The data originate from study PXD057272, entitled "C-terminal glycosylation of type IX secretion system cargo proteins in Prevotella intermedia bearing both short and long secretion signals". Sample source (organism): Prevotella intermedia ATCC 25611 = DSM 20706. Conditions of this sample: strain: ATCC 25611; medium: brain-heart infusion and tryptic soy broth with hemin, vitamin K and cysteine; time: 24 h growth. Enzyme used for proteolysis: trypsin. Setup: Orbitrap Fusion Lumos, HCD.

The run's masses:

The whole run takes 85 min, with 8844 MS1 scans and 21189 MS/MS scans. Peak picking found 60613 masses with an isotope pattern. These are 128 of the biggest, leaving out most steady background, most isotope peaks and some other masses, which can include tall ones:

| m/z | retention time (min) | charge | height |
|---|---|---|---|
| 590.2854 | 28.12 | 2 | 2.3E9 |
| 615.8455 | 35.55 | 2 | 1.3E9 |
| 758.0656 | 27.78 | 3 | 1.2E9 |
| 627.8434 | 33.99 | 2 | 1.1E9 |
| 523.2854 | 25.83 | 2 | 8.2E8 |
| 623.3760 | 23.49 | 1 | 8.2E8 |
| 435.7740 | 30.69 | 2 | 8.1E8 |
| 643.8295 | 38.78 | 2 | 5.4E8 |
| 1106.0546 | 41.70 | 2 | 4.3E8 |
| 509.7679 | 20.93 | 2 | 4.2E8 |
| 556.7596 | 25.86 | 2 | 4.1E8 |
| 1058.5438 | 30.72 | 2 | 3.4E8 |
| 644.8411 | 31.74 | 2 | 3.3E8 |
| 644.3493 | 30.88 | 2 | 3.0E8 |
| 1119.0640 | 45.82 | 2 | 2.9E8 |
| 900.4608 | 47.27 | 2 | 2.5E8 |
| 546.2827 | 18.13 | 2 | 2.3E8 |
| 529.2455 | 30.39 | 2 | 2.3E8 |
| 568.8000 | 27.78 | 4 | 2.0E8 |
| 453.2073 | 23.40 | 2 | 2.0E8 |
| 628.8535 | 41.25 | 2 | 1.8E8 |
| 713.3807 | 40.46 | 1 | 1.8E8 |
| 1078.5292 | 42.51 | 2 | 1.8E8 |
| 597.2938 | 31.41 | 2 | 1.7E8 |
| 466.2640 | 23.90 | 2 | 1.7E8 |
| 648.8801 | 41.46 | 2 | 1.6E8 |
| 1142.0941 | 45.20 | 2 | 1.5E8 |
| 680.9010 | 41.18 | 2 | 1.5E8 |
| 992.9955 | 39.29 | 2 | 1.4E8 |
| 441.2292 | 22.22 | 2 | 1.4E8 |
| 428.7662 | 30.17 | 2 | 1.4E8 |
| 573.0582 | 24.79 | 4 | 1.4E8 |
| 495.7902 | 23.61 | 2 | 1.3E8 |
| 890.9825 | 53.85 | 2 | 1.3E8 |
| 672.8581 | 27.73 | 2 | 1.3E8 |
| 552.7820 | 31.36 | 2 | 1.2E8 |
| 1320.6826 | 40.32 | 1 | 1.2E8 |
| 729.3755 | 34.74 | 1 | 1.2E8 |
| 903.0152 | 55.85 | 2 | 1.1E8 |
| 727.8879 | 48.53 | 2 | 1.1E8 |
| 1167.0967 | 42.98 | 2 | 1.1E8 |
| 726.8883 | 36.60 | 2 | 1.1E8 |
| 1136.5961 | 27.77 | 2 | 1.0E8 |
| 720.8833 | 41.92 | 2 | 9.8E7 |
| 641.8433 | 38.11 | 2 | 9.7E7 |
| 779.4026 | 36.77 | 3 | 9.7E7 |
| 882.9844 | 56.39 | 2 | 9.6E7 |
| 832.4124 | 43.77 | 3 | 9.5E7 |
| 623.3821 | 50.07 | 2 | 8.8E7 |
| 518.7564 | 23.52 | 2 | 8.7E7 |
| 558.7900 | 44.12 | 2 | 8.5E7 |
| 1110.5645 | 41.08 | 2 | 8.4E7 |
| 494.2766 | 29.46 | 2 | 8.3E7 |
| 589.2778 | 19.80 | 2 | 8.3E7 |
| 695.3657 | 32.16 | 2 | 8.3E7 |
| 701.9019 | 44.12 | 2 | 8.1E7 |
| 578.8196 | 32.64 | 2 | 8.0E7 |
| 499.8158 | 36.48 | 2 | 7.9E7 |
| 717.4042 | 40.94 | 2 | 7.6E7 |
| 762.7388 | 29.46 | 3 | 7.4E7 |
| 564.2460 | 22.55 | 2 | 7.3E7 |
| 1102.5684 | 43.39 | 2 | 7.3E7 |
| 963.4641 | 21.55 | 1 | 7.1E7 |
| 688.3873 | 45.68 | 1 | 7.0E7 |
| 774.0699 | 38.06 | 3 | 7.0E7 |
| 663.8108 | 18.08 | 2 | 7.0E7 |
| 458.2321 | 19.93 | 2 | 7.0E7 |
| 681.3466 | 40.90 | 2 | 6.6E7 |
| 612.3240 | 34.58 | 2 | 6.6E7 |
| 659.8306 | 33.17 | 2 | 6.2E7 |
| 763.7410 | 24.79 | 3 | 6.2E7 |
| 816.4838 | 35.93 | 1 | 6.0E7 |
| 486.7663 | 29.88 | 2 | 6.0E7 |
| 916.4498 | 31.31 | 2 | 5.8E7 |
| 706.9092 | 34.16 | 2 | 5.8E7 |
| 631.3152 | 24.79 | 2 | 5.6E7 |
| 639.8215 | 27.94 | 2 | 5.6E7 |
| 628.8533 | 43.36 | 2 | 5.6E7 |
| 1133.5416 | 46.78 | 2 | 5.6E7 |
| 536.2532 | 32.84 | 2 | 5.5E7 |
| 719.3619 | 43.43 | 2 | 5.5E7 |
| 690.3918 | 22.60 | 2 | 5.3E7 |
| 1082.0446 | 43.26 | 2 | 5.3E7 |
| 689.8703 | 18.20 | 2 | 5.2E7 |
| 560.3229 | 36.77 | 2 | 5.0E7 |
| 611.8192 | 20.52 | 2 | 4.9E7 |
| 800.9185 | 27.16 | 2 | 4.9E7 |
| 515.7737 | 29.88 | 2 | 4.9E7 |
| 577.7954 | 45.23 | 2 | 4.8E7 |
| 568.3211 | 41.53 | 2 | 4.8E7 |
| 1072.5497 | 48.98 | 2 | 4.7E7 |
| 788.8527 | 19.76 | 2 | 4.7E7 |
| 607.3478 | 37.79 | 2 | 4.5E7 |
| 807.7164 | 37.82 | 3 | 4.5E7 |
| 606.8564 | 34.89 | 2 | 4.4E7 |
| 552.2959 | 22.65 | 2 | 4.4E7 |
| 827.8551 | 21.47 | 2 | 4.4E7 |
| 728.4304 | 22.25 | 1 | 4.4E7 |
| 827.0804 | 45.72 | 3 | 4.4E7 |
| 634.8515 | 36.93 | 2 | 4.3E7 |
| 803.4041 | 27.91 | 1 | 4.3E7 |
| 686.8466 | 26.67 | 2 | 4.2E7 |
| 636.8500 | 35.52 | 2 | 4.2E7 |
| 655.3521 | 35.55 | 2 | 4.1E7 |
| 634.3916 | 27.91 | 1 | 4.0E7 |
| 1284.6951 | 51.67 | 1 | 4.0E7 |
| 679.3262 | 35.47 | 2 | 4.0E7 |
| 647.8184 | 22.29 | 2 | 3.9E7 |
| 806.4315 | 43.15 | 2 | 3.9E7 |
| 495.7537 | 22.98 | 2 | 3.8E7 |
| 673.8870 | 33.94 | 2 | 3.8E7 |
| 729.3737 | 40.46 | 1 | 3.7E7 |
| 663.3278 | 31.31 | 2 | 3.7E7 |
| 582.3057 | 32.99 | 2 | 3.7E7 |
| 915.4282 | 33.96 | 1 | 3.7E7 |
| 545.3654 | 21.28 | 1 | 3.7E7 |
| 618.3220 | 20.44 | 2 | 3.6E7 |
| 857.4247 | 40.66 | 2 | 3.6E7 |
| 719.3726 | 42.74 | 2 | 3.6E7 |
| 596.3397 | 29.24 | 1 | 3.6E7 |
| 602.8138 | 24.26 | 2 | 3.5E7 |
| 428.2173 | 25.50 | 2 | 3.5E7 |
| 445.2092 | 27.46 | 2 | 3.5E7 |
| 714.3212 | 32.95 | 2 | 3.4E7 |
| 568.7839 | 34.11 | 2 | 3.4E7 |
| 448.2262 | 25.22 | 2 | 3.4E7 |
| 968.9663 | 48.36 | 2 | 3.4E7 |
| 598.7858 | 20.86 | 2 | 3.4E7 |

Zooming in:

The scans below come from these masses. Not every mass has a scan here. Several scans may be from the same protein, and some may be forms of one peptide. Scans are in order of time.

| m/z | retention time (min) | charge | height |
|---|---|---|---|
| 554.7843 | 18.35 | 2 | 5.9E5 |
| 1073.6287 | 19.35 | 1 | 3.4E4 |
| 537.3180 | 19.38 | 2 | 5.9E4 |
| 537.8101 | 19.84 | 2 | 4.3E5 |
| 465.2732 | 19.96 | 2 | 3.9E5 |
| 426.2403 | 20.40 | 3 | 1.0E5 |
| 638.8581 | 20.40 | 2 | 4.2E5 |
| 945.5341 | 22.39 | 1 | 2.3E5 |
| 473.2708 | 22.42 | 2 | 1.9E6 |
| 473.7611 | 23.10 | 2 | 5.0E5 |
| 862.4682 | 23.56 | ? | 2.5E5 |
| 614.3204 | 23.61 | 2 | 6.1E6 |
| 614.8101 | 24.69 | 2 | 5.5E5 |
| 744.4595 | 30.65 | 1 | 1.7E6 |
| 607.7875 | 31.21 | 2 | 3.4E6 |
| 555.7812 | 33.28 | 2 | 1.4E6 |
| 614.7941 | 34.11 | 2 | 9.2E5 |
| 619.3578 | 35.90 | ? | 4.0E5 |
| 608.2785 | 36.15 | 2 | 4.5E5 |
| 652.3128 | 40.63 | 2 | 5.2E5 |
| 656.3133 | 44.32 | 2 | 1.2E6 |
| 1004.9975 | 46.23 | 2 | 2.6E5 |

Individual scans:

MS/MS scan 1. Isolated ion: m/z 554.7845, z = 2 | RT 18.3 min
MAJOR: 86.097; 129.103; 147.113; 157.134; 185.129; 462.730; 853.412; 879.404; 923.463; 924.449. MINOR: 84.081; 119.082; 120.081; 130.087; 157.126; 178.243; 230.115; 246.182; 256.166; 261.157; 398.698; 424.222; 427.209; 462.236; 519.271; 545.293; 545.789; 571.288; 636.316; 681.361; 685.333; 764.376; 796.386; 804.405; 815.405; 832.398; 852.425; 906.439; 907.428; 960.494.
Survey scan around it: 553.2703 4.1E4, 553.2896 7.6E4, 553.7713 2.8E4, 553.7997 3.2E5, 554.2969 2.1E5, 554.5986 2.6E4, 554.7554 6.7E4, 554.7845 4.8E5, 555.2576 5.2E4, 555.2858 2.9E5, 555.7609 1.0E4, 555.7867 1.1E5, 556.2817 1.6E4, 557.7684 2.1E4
Top hit: ALAGN[Deamidated]KEYNK - 99%
Fragment ions: {"immonium K-NH3": 84.081, "immonium L/I": 86.097, "y1-H2O": 129.103, "y1-NH3": 130.087, "y1": 147.113, "a2": 157.134, "b2": 185.129, "b3": 256.166, "y2": 261.157, "y6^2": 398.698, "y3": 424.222, "y7^2": 427.209, "y8^2": 462.730, "y9^2": 519.271, "precursor-H2O^2": 545.789, "y5": 681.361, "y6": 796.386, "y7": 853.412, "y8-H2O": 906.439, "y8-NH3": 907.428, "y8": 924.449}

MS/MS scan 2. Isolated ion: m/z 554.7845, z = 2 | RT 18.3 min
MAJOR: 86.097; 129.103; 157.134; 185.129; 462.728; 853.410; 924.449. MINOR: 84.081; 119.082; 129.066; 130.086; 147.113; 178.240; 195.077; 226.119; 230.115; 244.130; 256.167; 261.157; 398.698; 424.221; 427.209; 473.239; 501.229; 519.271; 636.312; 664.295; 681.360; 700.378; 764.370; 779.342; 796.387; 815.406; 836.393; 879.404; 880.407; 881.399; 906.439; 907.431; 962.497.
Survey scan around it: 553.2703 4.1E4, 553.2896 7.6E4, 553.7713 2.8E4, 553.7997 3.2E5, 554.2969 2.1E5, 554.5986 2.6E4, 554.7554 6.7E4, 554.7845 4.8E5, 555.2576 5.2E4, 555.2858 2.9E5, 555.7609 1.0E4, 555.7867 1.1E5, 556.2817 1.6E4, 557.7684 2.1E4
Same precursor as scan 1 and at about the same time. Recurring here: scan 1's y5, y6, y6^2, y7, y7^2, y8, y8^2 and y9^2.
Top hit: ALAGN[Deamidated]KEYNK - 99%
Fragment ions: {"immonium K-NH3": 84.081, "immonium L/I": 86.097, "int(AG)": 129.066, "y1-H2O": 129.103, "y1-NH3": 130.086, "y1": 147.113, "a2": 157.134, "b2": 185.129, "y2-NH3": 244.130, "b3": 256.167, "y2": 261.157, "y6^2": 398.698, "y3": 424.221, "y7^2": 427.209, "y8^2": 462.728, "y9^2": 519.271, "y5": 681.360, "y6": 796.387, "y7": 853.410, "y8-H2O": 906.439, "y8": 924.449}

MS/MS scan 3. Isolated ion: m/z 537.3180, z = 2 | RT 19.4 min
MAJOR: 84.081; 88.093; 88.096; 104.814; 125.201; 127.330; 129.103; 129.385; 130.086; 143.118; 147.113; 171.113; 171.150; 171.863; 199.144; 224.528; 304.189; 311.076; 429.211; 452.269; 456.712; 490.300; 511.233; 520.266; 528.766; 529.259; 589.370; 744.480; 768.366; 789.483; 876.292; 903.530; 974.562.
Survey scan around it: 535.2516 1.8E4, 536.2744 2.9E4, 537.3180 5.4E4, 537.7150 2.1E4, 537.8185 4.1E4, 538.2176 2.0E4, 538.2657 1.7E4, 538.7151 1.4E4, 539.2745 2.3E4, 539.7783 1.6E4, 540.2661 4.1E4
Top hit: VANSIVTNKK - 99%
Fragment ions: {"immonium K-NH3": 84.081, "y1-H2O": 129.103, "y1-NH3": 130.086, "a2": 143.118, "y1": 147.113, "b2": 171.113, "y8^2": 452.269, "y4": 490.300, "y5": 589.370, "y7": 789.483, "y8": 903.530, "y9": 974.562}

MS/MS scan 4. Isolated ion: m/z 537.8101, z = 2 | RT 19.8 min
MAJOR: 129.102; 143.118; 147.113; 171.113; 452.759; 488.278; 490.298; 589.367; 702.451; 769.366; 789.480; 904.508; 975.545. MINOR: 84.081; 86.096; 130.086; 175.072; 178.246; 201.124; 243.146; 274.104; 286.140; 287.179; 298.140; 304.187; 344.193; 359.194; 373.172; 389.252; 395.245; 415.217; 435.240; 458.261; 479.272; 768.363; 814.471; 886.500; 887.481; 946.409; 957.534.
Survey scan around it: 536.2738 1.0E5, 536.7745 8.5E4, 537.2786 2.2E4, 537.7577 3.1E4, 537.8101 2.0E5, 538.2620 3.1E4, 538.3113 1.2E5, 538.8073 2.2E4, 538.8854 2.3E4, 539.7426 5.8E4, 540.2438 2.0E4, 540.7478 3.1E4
Compared with scan 3, the neutral mass is about 0.98 Da heavier. Shared peaks include scan 3's b2, y1, y4, y5 and y7. Moved by the same mass, divided by the ion's charge: scan 3's y8 to 904.508, y8^2 to 452.759, y9 to 975.545.
Top hit: VAN[Deamidated]SIVTNKK - 99%
Fragment ions: {"immonium K-NH3": 84.081, "immonium L/I": 86.096, "y1-H2O": 129.102, "y1-NH3": 130.086, "a2": 143.118, "y1": 147.113, "b2": 171.113, "int(SI)": 201.124, "int(NK)": 243.146, "int(AN[Deamidated]S)": 274.104, "b3": 286.140, "int(TNK)": 344.193, "b4": 373.172, "y3": 389.252, "y7^2": 395.245, "int(N[Deamidated]SIV)": 415.217, "y8^2": 452.759, "y9-H2O^2": 479.272, "y9^2": 488.278, "y4": 490.298, "y5": 589.367, "y6": 702.451, "y7": 789.480, "y8-H2O": 886.500, "y8-NH3": 887.481, "y8": 904.508, "y9-H2O": 957.534, "y9": 975.545}

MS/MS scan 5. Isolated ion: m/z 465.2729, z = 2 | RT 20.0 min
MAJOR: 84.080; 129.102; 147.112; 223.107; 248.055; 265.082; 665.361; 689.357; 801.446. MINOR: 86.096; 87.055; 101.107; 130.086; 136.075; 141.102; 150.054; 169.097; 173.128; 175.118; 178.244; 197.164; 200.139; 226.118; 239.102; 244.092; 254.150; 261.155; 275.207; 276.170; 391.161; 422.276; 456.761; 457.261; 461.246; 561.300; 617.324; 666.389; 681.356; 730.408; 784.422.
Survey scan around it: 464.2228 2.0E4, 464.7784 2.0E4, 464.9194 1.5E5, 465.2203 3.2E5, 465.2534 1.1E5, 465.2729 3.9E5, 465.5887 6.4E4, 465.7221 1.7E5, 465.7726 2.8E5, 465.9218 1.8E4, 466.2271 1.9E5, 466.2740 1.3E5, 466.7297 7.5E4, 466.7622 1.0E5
Top hit: KALENLNK - 99%
Fragment ions: {"immonium K-NH3": 84.080, "immonium L/I": 86.096, "immonium N": 87.055, "a1": 101.107, "y1-H2O": 129.102, "y1-NH3": 130.086, "y1": 147.112, "b2": 200.139, "y2": 261.155, "precursor-NH3^2": 456.761, "precursor-NH3^2 M+1": 457.261, "y5": 617.324, "y6": 730.408, "y7-NH3": 784.422, "y7": 801.446}

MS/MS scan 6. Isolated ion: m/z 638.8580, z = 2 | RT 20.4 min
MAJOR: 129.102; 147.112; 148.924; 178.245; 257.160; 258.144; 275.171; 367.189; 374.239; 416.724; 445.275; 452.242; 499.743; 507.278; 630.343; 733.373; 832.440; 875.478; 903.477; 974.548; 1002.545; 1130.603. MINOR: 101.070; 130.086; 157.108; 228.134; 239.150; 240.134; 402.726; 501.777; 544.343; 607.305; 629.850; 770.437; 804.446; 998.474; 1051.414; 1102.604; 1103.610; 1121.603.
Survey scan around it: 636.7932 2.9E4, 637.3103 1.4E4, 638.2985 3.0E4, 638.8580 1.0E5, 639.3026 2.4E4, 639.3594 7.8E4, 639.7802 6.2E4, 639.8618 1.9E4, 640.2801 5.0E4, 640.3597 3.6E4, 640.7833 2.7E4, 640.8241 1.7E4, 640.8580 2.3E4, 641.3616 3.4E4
Top hit: RHVNPEVAVQK - 99%
Fragment ions: {"immonium Q": 101.070, "y1-H2O": 129.102, "y1-NH3": 130.086, "y1": 147.112, "int(VQ)": 228.134, "y2-H2O": 257.160, "y2-NH3": 258.144, "y2": 275.171, "b6^2": 367.189, "y3": 374.239, "b7^2": 416.724, "y4": 445.275, "b8^2": 452.242, "b9^2": 501.777, "b4": 507.278, "y5": 544.343, "precursor-H2O^2": 629.850, "precursor-NH3^2": 630.343, "b6": 733.373, "y7": 770.437, "a7": 804.446, "b7": 832.440, "a8": 875.478, "b8": 903.477, "a9": 974.548, "b9": 1002.545, "y10-H2O": 1102.604, "y10-H2O M+1": 1103.610, "b10": 1130.603}

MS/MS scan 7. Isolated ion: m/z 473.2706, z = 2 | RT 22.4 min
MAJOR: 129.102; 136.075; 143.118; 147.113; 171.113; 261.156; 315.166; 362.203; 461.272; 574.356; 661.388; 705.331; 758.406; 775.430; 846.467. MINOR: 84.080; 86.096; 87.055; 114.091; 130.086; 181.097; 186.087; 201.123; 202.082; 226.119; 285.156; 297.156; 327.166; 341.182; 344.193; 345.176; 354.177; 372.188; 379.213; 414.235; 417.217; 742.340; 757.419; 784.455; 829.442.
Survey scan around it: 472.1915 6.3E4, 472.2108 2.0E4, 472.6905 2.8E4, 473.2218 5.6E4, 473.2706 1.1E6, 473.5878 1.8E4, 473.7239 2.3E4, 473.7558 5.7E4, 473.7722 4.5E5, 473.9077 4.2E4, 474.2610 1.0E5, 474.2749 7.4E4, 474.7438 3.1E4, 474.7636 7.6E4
Against scan 3, the neutral mass is about 128.09 Da lighter. Recurring here: scan 3's b2 and y1. Shifted by that mass: that scan's y4 to 362.203 (y3 here), y5 to 461.272 (y4 here), y7 to 661.388 (y6 here), y8 to 775.430 (y7 here), y9 to 846.467 (y8 here).
Top hit: VANSIVTNK - 99%
Fragment ions: {"immonium K-NH3": 84.080, "immonium L/I": 86.096, "immonium N": 87.055, "y1-H2O": 129.102, "y1-NH3": 130.086, "a2": 143.118, "y1": 147.113, "b2": 171.113, "int(AN)": 186.087, "int(SI)": 201.123, "int(NS)": 202.082, "y2": 261.156, "b3": 285.156, "int(NSI-H2O)": 297.156, "int(NSI)": 315.166, "y3-H2O": 344.193, "y3-NH3": 345.176, "b4-H2O": 354.177, "y3": 362.203, "b4": 372.188, "y7-H2O^2": 379.213, "int(NSIV)": 414.235, "y4": 461.272, "y5": 574.356, "y6": 661.388, "y7-H2O": 757.419, "y7-NH3": 758.406, "y7": 775.430, "y8-NH3": 829.442, "y8": 846.467}

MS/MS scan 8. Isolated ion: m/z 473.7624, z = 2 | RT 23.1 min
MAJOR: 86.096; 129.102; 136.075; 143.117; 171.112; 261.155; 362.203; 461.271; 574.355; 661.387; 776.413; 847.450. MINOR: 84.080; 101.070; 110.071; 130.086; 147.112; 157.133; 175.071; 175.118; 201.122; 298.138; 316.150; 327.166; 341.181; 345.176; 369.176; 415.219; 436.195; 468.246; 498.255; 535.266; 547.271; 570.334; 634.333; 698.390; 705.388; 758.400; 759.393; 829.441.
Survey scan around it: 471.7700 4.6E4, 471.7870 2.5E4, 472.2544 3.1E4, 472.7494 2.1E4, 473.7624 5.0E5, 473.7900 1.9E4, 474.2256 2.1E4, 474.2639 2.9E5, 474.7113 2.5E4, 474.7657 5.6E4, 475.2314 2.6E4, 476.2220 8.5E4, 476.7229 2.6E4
Compared with scan 7, this peptide measures about 0.98 Da heavier. Shared peaks include scan 7's b2, y1, y2, y3, y4, y5 and y6. Moved by the same mass: that scan's y7 to 776.413, y8 to 847.450.
Top hit: VAN[Deamidated]SIVTNK - 99%
Fragment ions: {"immonium K-NH3": 84.080, "immonium L/I": 86.096, "y1-H2O": 129.102, "y1-NH3": 130.086, "a2": 143.117, "y1": 147.112, "b2": 171.112, "int(SI)": 201.122, "y2": 261.155, "int(N[Deamidated]SI-H2O)": 298.138, "int(N[Deamidated]SI)": 316.150, "y3-NH3": 345.176, "y3": 362.203, "y8-H2O^2": 415.219, "y4": 461.271, "b5-H2O": 468.246, "y5": 574.355, "y6": 661.387, "y7-H2O": 758.400, "y7-NH3": 759.393, "y7": 776.413, "y8-H2O": 829.441, "y8": 847.450}

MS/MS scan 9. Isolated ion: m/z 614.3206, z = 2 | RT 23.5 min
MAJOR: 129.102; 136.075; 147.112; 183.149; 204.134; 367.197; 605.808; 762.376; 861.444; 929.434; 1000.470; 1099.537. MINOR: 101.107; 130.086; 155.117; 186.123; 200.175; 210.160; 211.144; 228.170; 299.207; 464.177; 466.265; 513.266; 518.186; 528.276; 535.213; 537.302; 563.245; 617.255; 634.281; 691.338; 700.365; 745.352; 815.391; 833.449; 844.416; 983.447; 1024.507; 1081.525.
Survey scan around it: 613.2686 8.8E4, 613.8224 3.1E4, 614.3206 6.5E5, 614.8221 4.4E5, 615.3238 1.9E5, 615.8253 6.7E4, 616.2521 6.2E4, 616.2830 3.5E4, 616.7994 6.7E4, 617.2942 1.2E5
Top hit: KVANDYAVYGK - 99%
Fragment ions: {"a1": 101.107, "y1-H2O": 129.102, "y1-NH3": 130.086, "immonium Y": 136.075, "y1": 147.112, "y2-H2O": 186.123, "a2": 200.175, "y2": 204.134, "b2-H2O": 210.160, "b2-NH3": 211.144, "b2": 228.170, "b3": 299.207, "y3": 367.197, "int(ANDY)": 464.177, "y4": 466.265, "b5": 528.276, "y5": 537.302, "precursor-NH3^2": 605.808, "b6": 691.338, "y6": 700.365, "b7-NH3": 745.352, "b7": 762.376, "y7": 815.391, "a8": 833.449, "b8-NH3": 844.416, "b8": 861.444, "y8": 929.434, "y9-NH3": 983.447, "y9": 1000.470, "b9": 1024.507, "b10": 1081.525, "y10": 1099.537}

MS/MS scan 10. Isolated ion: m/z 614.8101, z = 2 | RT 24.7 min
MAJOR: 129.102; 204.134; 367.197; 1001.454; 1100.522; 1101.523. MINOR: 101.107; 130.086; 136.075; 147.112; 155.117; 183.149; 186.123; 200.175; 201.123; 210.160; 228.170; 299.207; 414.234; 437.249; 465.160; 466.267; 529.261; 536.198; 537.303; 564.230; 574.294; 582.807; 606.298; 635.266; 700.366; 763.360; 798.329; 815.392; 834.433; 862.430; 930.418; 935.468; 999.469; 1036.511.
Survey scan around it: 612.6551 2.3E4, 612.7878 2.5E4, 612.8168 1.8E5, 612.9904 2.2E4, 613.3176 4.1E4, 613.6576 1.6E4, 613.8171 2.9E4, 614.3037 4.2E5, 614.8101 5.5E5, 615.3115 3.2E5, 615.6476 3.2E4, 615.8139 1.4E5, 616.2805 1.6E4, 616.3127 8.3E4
Against scan 9, the neutral mass is about 0.98 Da heavier. The peaks in common include scan 9's b3, y1, y2, y3, y4, y5, y6 and y7. Shifted by that mass: scan 9's b5 to 529.261, b7 to 763.360, b8 to 862.430, y8 to 930.418, y9 to 1001.454.
Top hit: KVAN[Deamidated]DYAVYGK - 99%
Fragment ions: {"a1": 101.107, "y1-H2O": 129.102, "y1-NH3": 130.086, "immonium Y": 136.075, "y1": 147.112, "y2-H2O": 186.123, "a2": 200.175, "y2": 204.134, "b2-H2O": 210.160, "b2": 228.170, "b3": 299.207, "y3": 367.197, "b4": 414.234, "int(AN[Deamidated]DY)": 465.160, "y4": 466.267, "b5": 529.261, "y5": 537.303, "precursor-NH3^2": 606.298, "y6": 700.366, "b7": 763.360, "y7": 815.392, "a8": 834.433, "b8": 862.430, "y8": 930.418, "y9": 1001.454, "y10": 1100.522, "y10 M+1": 1101.523}

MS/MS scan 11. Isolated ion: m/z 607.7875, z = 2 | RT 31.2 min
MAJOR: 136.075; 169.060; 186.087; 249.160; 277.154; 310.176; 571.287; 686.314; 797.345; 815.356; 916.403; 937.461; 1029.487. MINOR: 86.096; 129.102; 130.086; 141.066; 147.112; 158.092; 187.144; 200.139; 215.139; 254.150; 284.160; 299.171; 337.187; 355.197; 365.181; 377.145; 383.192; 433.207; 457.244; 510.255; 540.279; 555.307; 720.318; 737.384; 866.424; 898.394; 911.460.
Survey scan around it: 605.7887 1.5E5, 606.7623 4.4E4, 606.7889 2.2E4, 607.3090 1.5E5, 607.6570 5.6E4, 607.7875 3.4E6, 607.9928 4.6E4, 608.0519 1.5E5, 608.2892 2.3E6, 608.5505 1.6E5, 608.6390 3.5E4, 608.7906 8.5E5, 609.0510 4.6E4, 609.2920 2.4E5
Top hit: ANLTEDNFYK - 99%
Fragment ions: {"immonium L/I": 86.096, "y1-H2O": 129.102, "y1-NH3": 130.086, "immonium Y": 136.075, "y1": 147.112, "a2": 158.092, "b2-NH3": 169.060, "b2": 186.087, "int(LT-CO)": 187.144, "int(LT)": 215.139, "b3": 299.171, "y2": 310.176, "int(DNF)": 377.145, "b4-NH3": 383.192, "y3": 457.244, "y4": 571.287, "y5": 686.314, "y6-H2O": 797.345, "y6": 815.356, "y7-H2O": 898.394, "y7": 916.403, "y8": 1029.487}
Probably mixed in: YLAEGAVEYAK [z=2] - b2 277.154, y4 510.255, y7 737.384, y8 866.424, y9 937.461

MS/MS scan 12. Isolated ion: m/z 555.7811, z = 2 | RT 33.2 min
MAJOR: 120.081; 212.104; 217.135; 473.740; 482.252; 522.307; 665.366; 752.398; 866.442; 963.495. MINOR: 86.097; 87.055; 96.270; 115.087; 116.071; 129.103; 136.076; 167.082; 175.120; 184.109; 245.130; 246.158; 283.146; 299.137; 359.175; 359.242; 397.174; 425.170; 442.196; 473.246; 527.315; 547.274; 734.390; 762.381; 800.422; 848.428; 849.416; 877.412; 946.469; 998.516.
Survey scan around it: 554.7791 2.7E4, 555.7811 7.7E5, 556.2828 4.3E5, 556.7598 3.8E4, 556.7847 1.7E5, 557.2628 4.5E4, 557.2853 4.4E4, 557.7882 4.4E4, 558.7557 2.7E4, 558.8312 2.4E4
Top hit: FPNSE[Methyl]YIAR - 90%
Fragment ions: {"immonium L/I": 86.097, "immonium N": 87.055, "immonium F": 120.081, "immonium Y": 136.076, "y1": 175.120, "int(PN-CO)": 184.109, "int(PN)": 212.104, "a2": 217.135, "b2": 245.130, "y2": 246.158, "int(PNS)": 299.137, "b3": 359.175, "y3": 359.242, "int(PNSE[Methyl])": 442.196, "y8-H2O^2": 473.246, "y8-NH3^2": 473.740, "y8^2": 482.252, "y4": 522.307, "precursor-NH3^2": 547.274, "y5": 665.366, "y6-H2O": 734.390, "y6": 752.398, "y7-H2O": 848.428, "y7-NH3": 849.416, "y7": 866.442, "y8-NH3": 946.469, "y8": 963.495}

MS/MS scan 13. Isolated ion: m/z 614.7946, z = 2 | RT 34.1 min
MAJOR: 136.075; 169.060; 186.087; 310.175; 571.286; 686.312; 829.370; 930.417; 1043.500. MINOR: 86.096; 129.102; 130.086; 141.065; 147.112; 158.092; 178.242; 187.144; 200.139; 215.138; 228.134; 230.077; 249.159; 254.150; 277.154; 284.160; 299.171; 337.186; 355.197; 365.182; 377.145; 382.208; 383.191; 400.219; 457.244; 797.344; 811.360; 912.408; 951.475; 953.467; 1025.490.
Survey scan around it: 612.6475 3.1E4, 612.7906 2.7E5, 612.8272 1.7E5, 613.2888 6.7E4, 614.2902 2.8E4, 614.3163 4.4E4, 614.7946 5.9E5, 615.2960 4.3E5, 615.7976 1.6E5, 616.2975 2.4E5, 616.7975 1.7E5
Compared with scan 11, this peptide measures about 14.01 Da heavier. Recurring here: scan 11's b2, b3, y1, y2, y3, y4 and y5. Moved by the same mass: scan 11's y6 to 829.370, y7 to 930.417, y8 to 1043.500.
Top hit: ANLTE[Methyl]DNFYK - 90%
Fragment ions: {"immonium L/I": 86.096, "y1-H2O": 129.102, "y1-NH3": 130.086, "immonium Y": 136.075, "y1": 147.112, "a2": 158.092, "b2-NH3": 169.060, "b2": 186.087, "int(LT-CO)": 187.144, "int(NL-CO)": 200.139, "int(LT)": 215.138, "int(NL)": 228.134, "int(DN)": 230.077, "b3": 299.171, "y2": 310.175, "int(DNF)": 377.145, "b4-H2O": 382.208, "b4-NH3": 383.191, "b4": 400.219, "y3": 457.244, "y4": 571.286, "y5": 686.312, "y6-H2O": 811.360, "y6": 829.370, "y7-H2O": 912.408, "y7": 930.417, "y8-H2O": 1025.490, "y8": 1043.500}

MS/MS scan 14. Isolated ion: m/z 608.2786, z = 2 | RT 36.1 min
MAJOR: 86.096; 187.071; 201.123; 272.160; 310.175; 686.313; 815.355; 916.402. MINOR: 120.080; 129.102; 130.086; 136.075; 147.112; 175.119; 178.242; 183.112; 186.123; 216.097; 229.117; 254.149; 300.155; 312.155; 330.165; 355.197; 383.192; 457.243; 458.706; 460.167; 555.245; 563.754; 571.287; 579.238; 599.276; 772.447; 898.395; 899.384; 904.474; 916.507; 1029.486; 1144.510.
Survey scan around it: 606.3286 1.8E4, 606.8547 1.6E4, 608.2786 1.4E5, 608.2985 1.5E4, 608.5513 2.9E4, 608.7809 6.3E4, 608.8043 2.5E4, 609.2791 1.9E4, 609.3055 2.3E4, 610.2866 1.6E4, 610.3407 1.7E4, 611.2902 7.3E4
Compared with scan 11, the neutral mass is about 0.98 Da heavier. Recurring here: scan 11's y1, y2, y3, y4, y5, y6, y7 and y8. Shifted by that mass: scan 11's b2 to 187.071, b3 to 300.155.
Top hit: AN[Deamidated]LTEDNFYK - 99%
Fragment ions: {"immonium L/I": 86.096, "immonium F": 120.080, "y1-H2O": 129.102, "y1-NH3": 130.086, "immonium Y": 136.075, "y1": 147.112, "b2": 187.071, "int(N[Deamidated]L-CO)": 201.123, "int(N[Deamidated]L)": 229.117, "a3": 272.160, "b3": 300.155, "y2": 310.175, "int(N[Deamidated]LT-H2O)": 312.155, "int(N[Deamidated]LT)": 330.165, "b4-H2O": 383.192, "y3": 457.243, "y7^2": 458.706, "int(TEDN)": 460.167, "y9-H2O^2": 563.754, "y4": 571.287, "precursor-H2O^2": 599.276, "y5": 686.313, "y6": 815.355, "y7-H2O": 898.395, "y7-NH3": 899.384, "y7": 916.402, "y8": 1029.486, "y9": 1144.510}

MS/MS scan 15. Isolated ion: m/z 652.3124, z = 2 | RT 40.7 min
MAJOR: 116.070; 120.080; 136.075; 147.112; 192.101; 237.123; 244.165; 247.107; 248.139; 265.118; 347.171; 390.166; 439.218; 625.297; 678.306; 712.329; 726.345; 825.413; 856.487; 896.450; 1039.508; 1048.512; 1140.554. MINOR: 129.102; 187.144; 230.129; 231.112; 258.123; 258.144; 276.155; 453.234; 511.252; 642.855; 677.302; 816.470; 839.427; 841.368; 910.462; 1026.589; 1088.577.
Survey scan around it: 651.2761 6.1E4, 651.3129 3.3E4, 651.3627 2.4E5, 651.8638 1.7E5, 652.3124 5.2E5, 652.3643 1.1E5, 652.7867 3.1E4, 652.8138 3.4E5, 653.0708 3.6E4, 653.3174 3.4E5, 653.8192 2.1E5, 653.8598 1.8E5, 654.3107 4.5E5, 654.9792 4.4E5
Top hit: YTE[Methyl]ALSWYEK - 90%
Fragment ions: {"y1-H2O": 129.102, "immonium Y": 136.075, "y1": 147.112, "a2": 237.123, "b2-H2O": 247.107, "y2-H2O": 258.144, "b2": 265.118, "y2": 276.155, "b3-H2O": 390.166, "y3": 439.218, "y8-H2O^2": 511.252, "y4": 625.297, "y5": 712.329, "y6": 825.413, "y7": 896.450, "y8": 1039.508, "y9": 1140.554}

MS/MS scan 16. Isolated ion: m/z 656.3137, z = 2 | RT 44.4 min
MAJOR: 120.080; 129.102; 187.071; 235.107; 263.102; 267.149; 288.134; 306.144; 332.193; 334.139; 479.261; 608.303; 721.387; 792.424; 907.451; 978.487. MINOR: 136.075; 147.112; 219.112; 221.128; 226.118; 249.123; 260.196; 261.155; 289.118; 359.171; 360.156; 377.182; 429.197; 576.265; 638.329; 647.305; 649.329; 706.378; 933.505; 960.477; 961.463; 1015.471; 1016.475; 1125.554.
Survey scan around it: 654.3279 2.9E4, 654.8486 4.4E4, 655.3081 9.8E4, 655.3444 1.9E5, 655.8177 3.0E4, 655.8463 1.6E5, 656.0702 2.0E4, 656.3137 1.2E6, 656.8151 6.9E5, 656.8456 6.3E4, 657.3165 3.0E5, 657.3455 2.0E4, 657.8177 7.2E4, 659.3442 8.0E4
Top hit: ADFADALEFANK - 99%
Fragment ions: {"immonium F": 120.080, "y1-H2O": 129.102, "y1": 147.112, "b2": 187.071, "int(FA)": 219.112, "int(DF-CO)": 235.107, "y2": 261.155, "int(DF)": 263.102, "a3": 306.144, "y3": 332.193, "b3": 334.139, "int(DALE)": 429.197, "y4": 479.261, "y5": 608.303, "precursor-H2O^2": 647.305, "y6": 721.387, "y7": 792.424, "y8": 907.451, "y9-H2O": 960.477, "y9-NH3": 961.463, "y9": 978.487, "y10": 1125.554}

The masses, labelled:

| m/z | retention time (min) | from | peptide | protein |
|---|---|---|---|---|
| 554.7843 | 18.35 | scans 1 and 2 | ALAGN[Deamidated]KEYNK | Tetratricopeptide repeat protein (A0A2G9IG65) |
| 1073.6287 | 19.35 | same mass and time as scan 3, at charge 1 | VANSIVTNKK | Tetratricopeptide repeat protein (A0A2G9IG65) |
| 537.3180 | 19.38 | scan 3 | VANSIVTNKK | Tetratricopeptide repeat protein (A0A2G9IG65) |
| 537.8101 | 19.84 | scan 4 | VAN[Deamidated]SIVTNKK | Tetratricopeptide repeat protein (A0A2G9IG65) |
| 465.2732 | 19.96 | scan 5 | KALENLNK | Tetratricopeptide repeat protein (A0A2G9IG65) |
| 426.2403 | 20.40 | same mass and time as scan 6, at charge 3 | RHVNPEVAVQK | Tetratricopeptide repeat protein (A0A2G9IG65) |
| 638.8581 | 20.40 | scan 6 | RHVNPEVAVQK | Tetratricopeptide repeat protein (A0A2G9IG65) |
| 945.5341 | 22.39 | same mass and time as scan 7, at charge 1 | VANSIVTNK | Tetratricopeptide repeat protein (A0A2G9IG65) |
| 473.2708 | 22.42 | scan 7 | VANSIVTNK | Tetratricopeptide repeat protein (A0A2G9IG65) |
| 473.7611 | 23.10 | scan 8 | VAN[Deamidated]SIVTNK | Tetratricopeptide repeat protein (A0A2G9IG65) |
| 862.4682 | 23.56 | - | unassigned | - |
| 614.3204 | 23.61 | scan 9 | KVANDYAVYGK | Tetratricopeptide repeat protein (A0A2G9IG65) |
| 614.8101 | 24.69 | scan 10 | KVAN[Deamidated]DYAVYGK | Tetratricopeptide repeat protein (A0A2G9IG65) |
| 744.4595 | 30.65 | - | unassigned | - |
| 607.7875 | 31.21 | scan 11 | ANLTEDNFYK | Tetratricopeptide repeat protein (A0A2G9IG65) |
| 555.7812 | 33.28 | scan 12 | FPNSE[Methyl]YIAR | Tetratricopeptide repeat protein (A0A2G9IG65) |
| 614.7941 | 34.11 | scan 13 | ANLTE[Methyl]DNFYK | Tetratricopeptide repeat protein (A0A2G9IG65) |
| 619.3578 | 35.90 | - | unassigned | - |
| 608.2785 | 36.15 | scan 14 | AN[Deamidated]LTEDNFYK | Tetratricopeptide repeat protein (A0A2G9IG65) |
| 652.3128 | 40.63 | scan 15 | YTE[Methyl]ALSWYEK | Tetratricopeptide repeat protein (A0A2G9IG65) |
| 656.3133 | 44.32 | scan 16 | ADFADALEFANK | Tetratricopeptide repeat protein (A0A2G9IG65) |
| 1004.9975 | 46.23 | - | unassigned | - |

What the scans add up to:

- Scans 1, 2, 3, 4, 5, 6, 7, 8, 9, 10, 11, 12, 13, 14, 15 and 16: 10 peptides of Tetratricopeptide repeat protein (CUC04_04770, A0A2G9IG65). These scans cover residues 87-96, 148-158, 185-194, 198-207, 232-240, 250-261 and 269-296 of its 473 residues.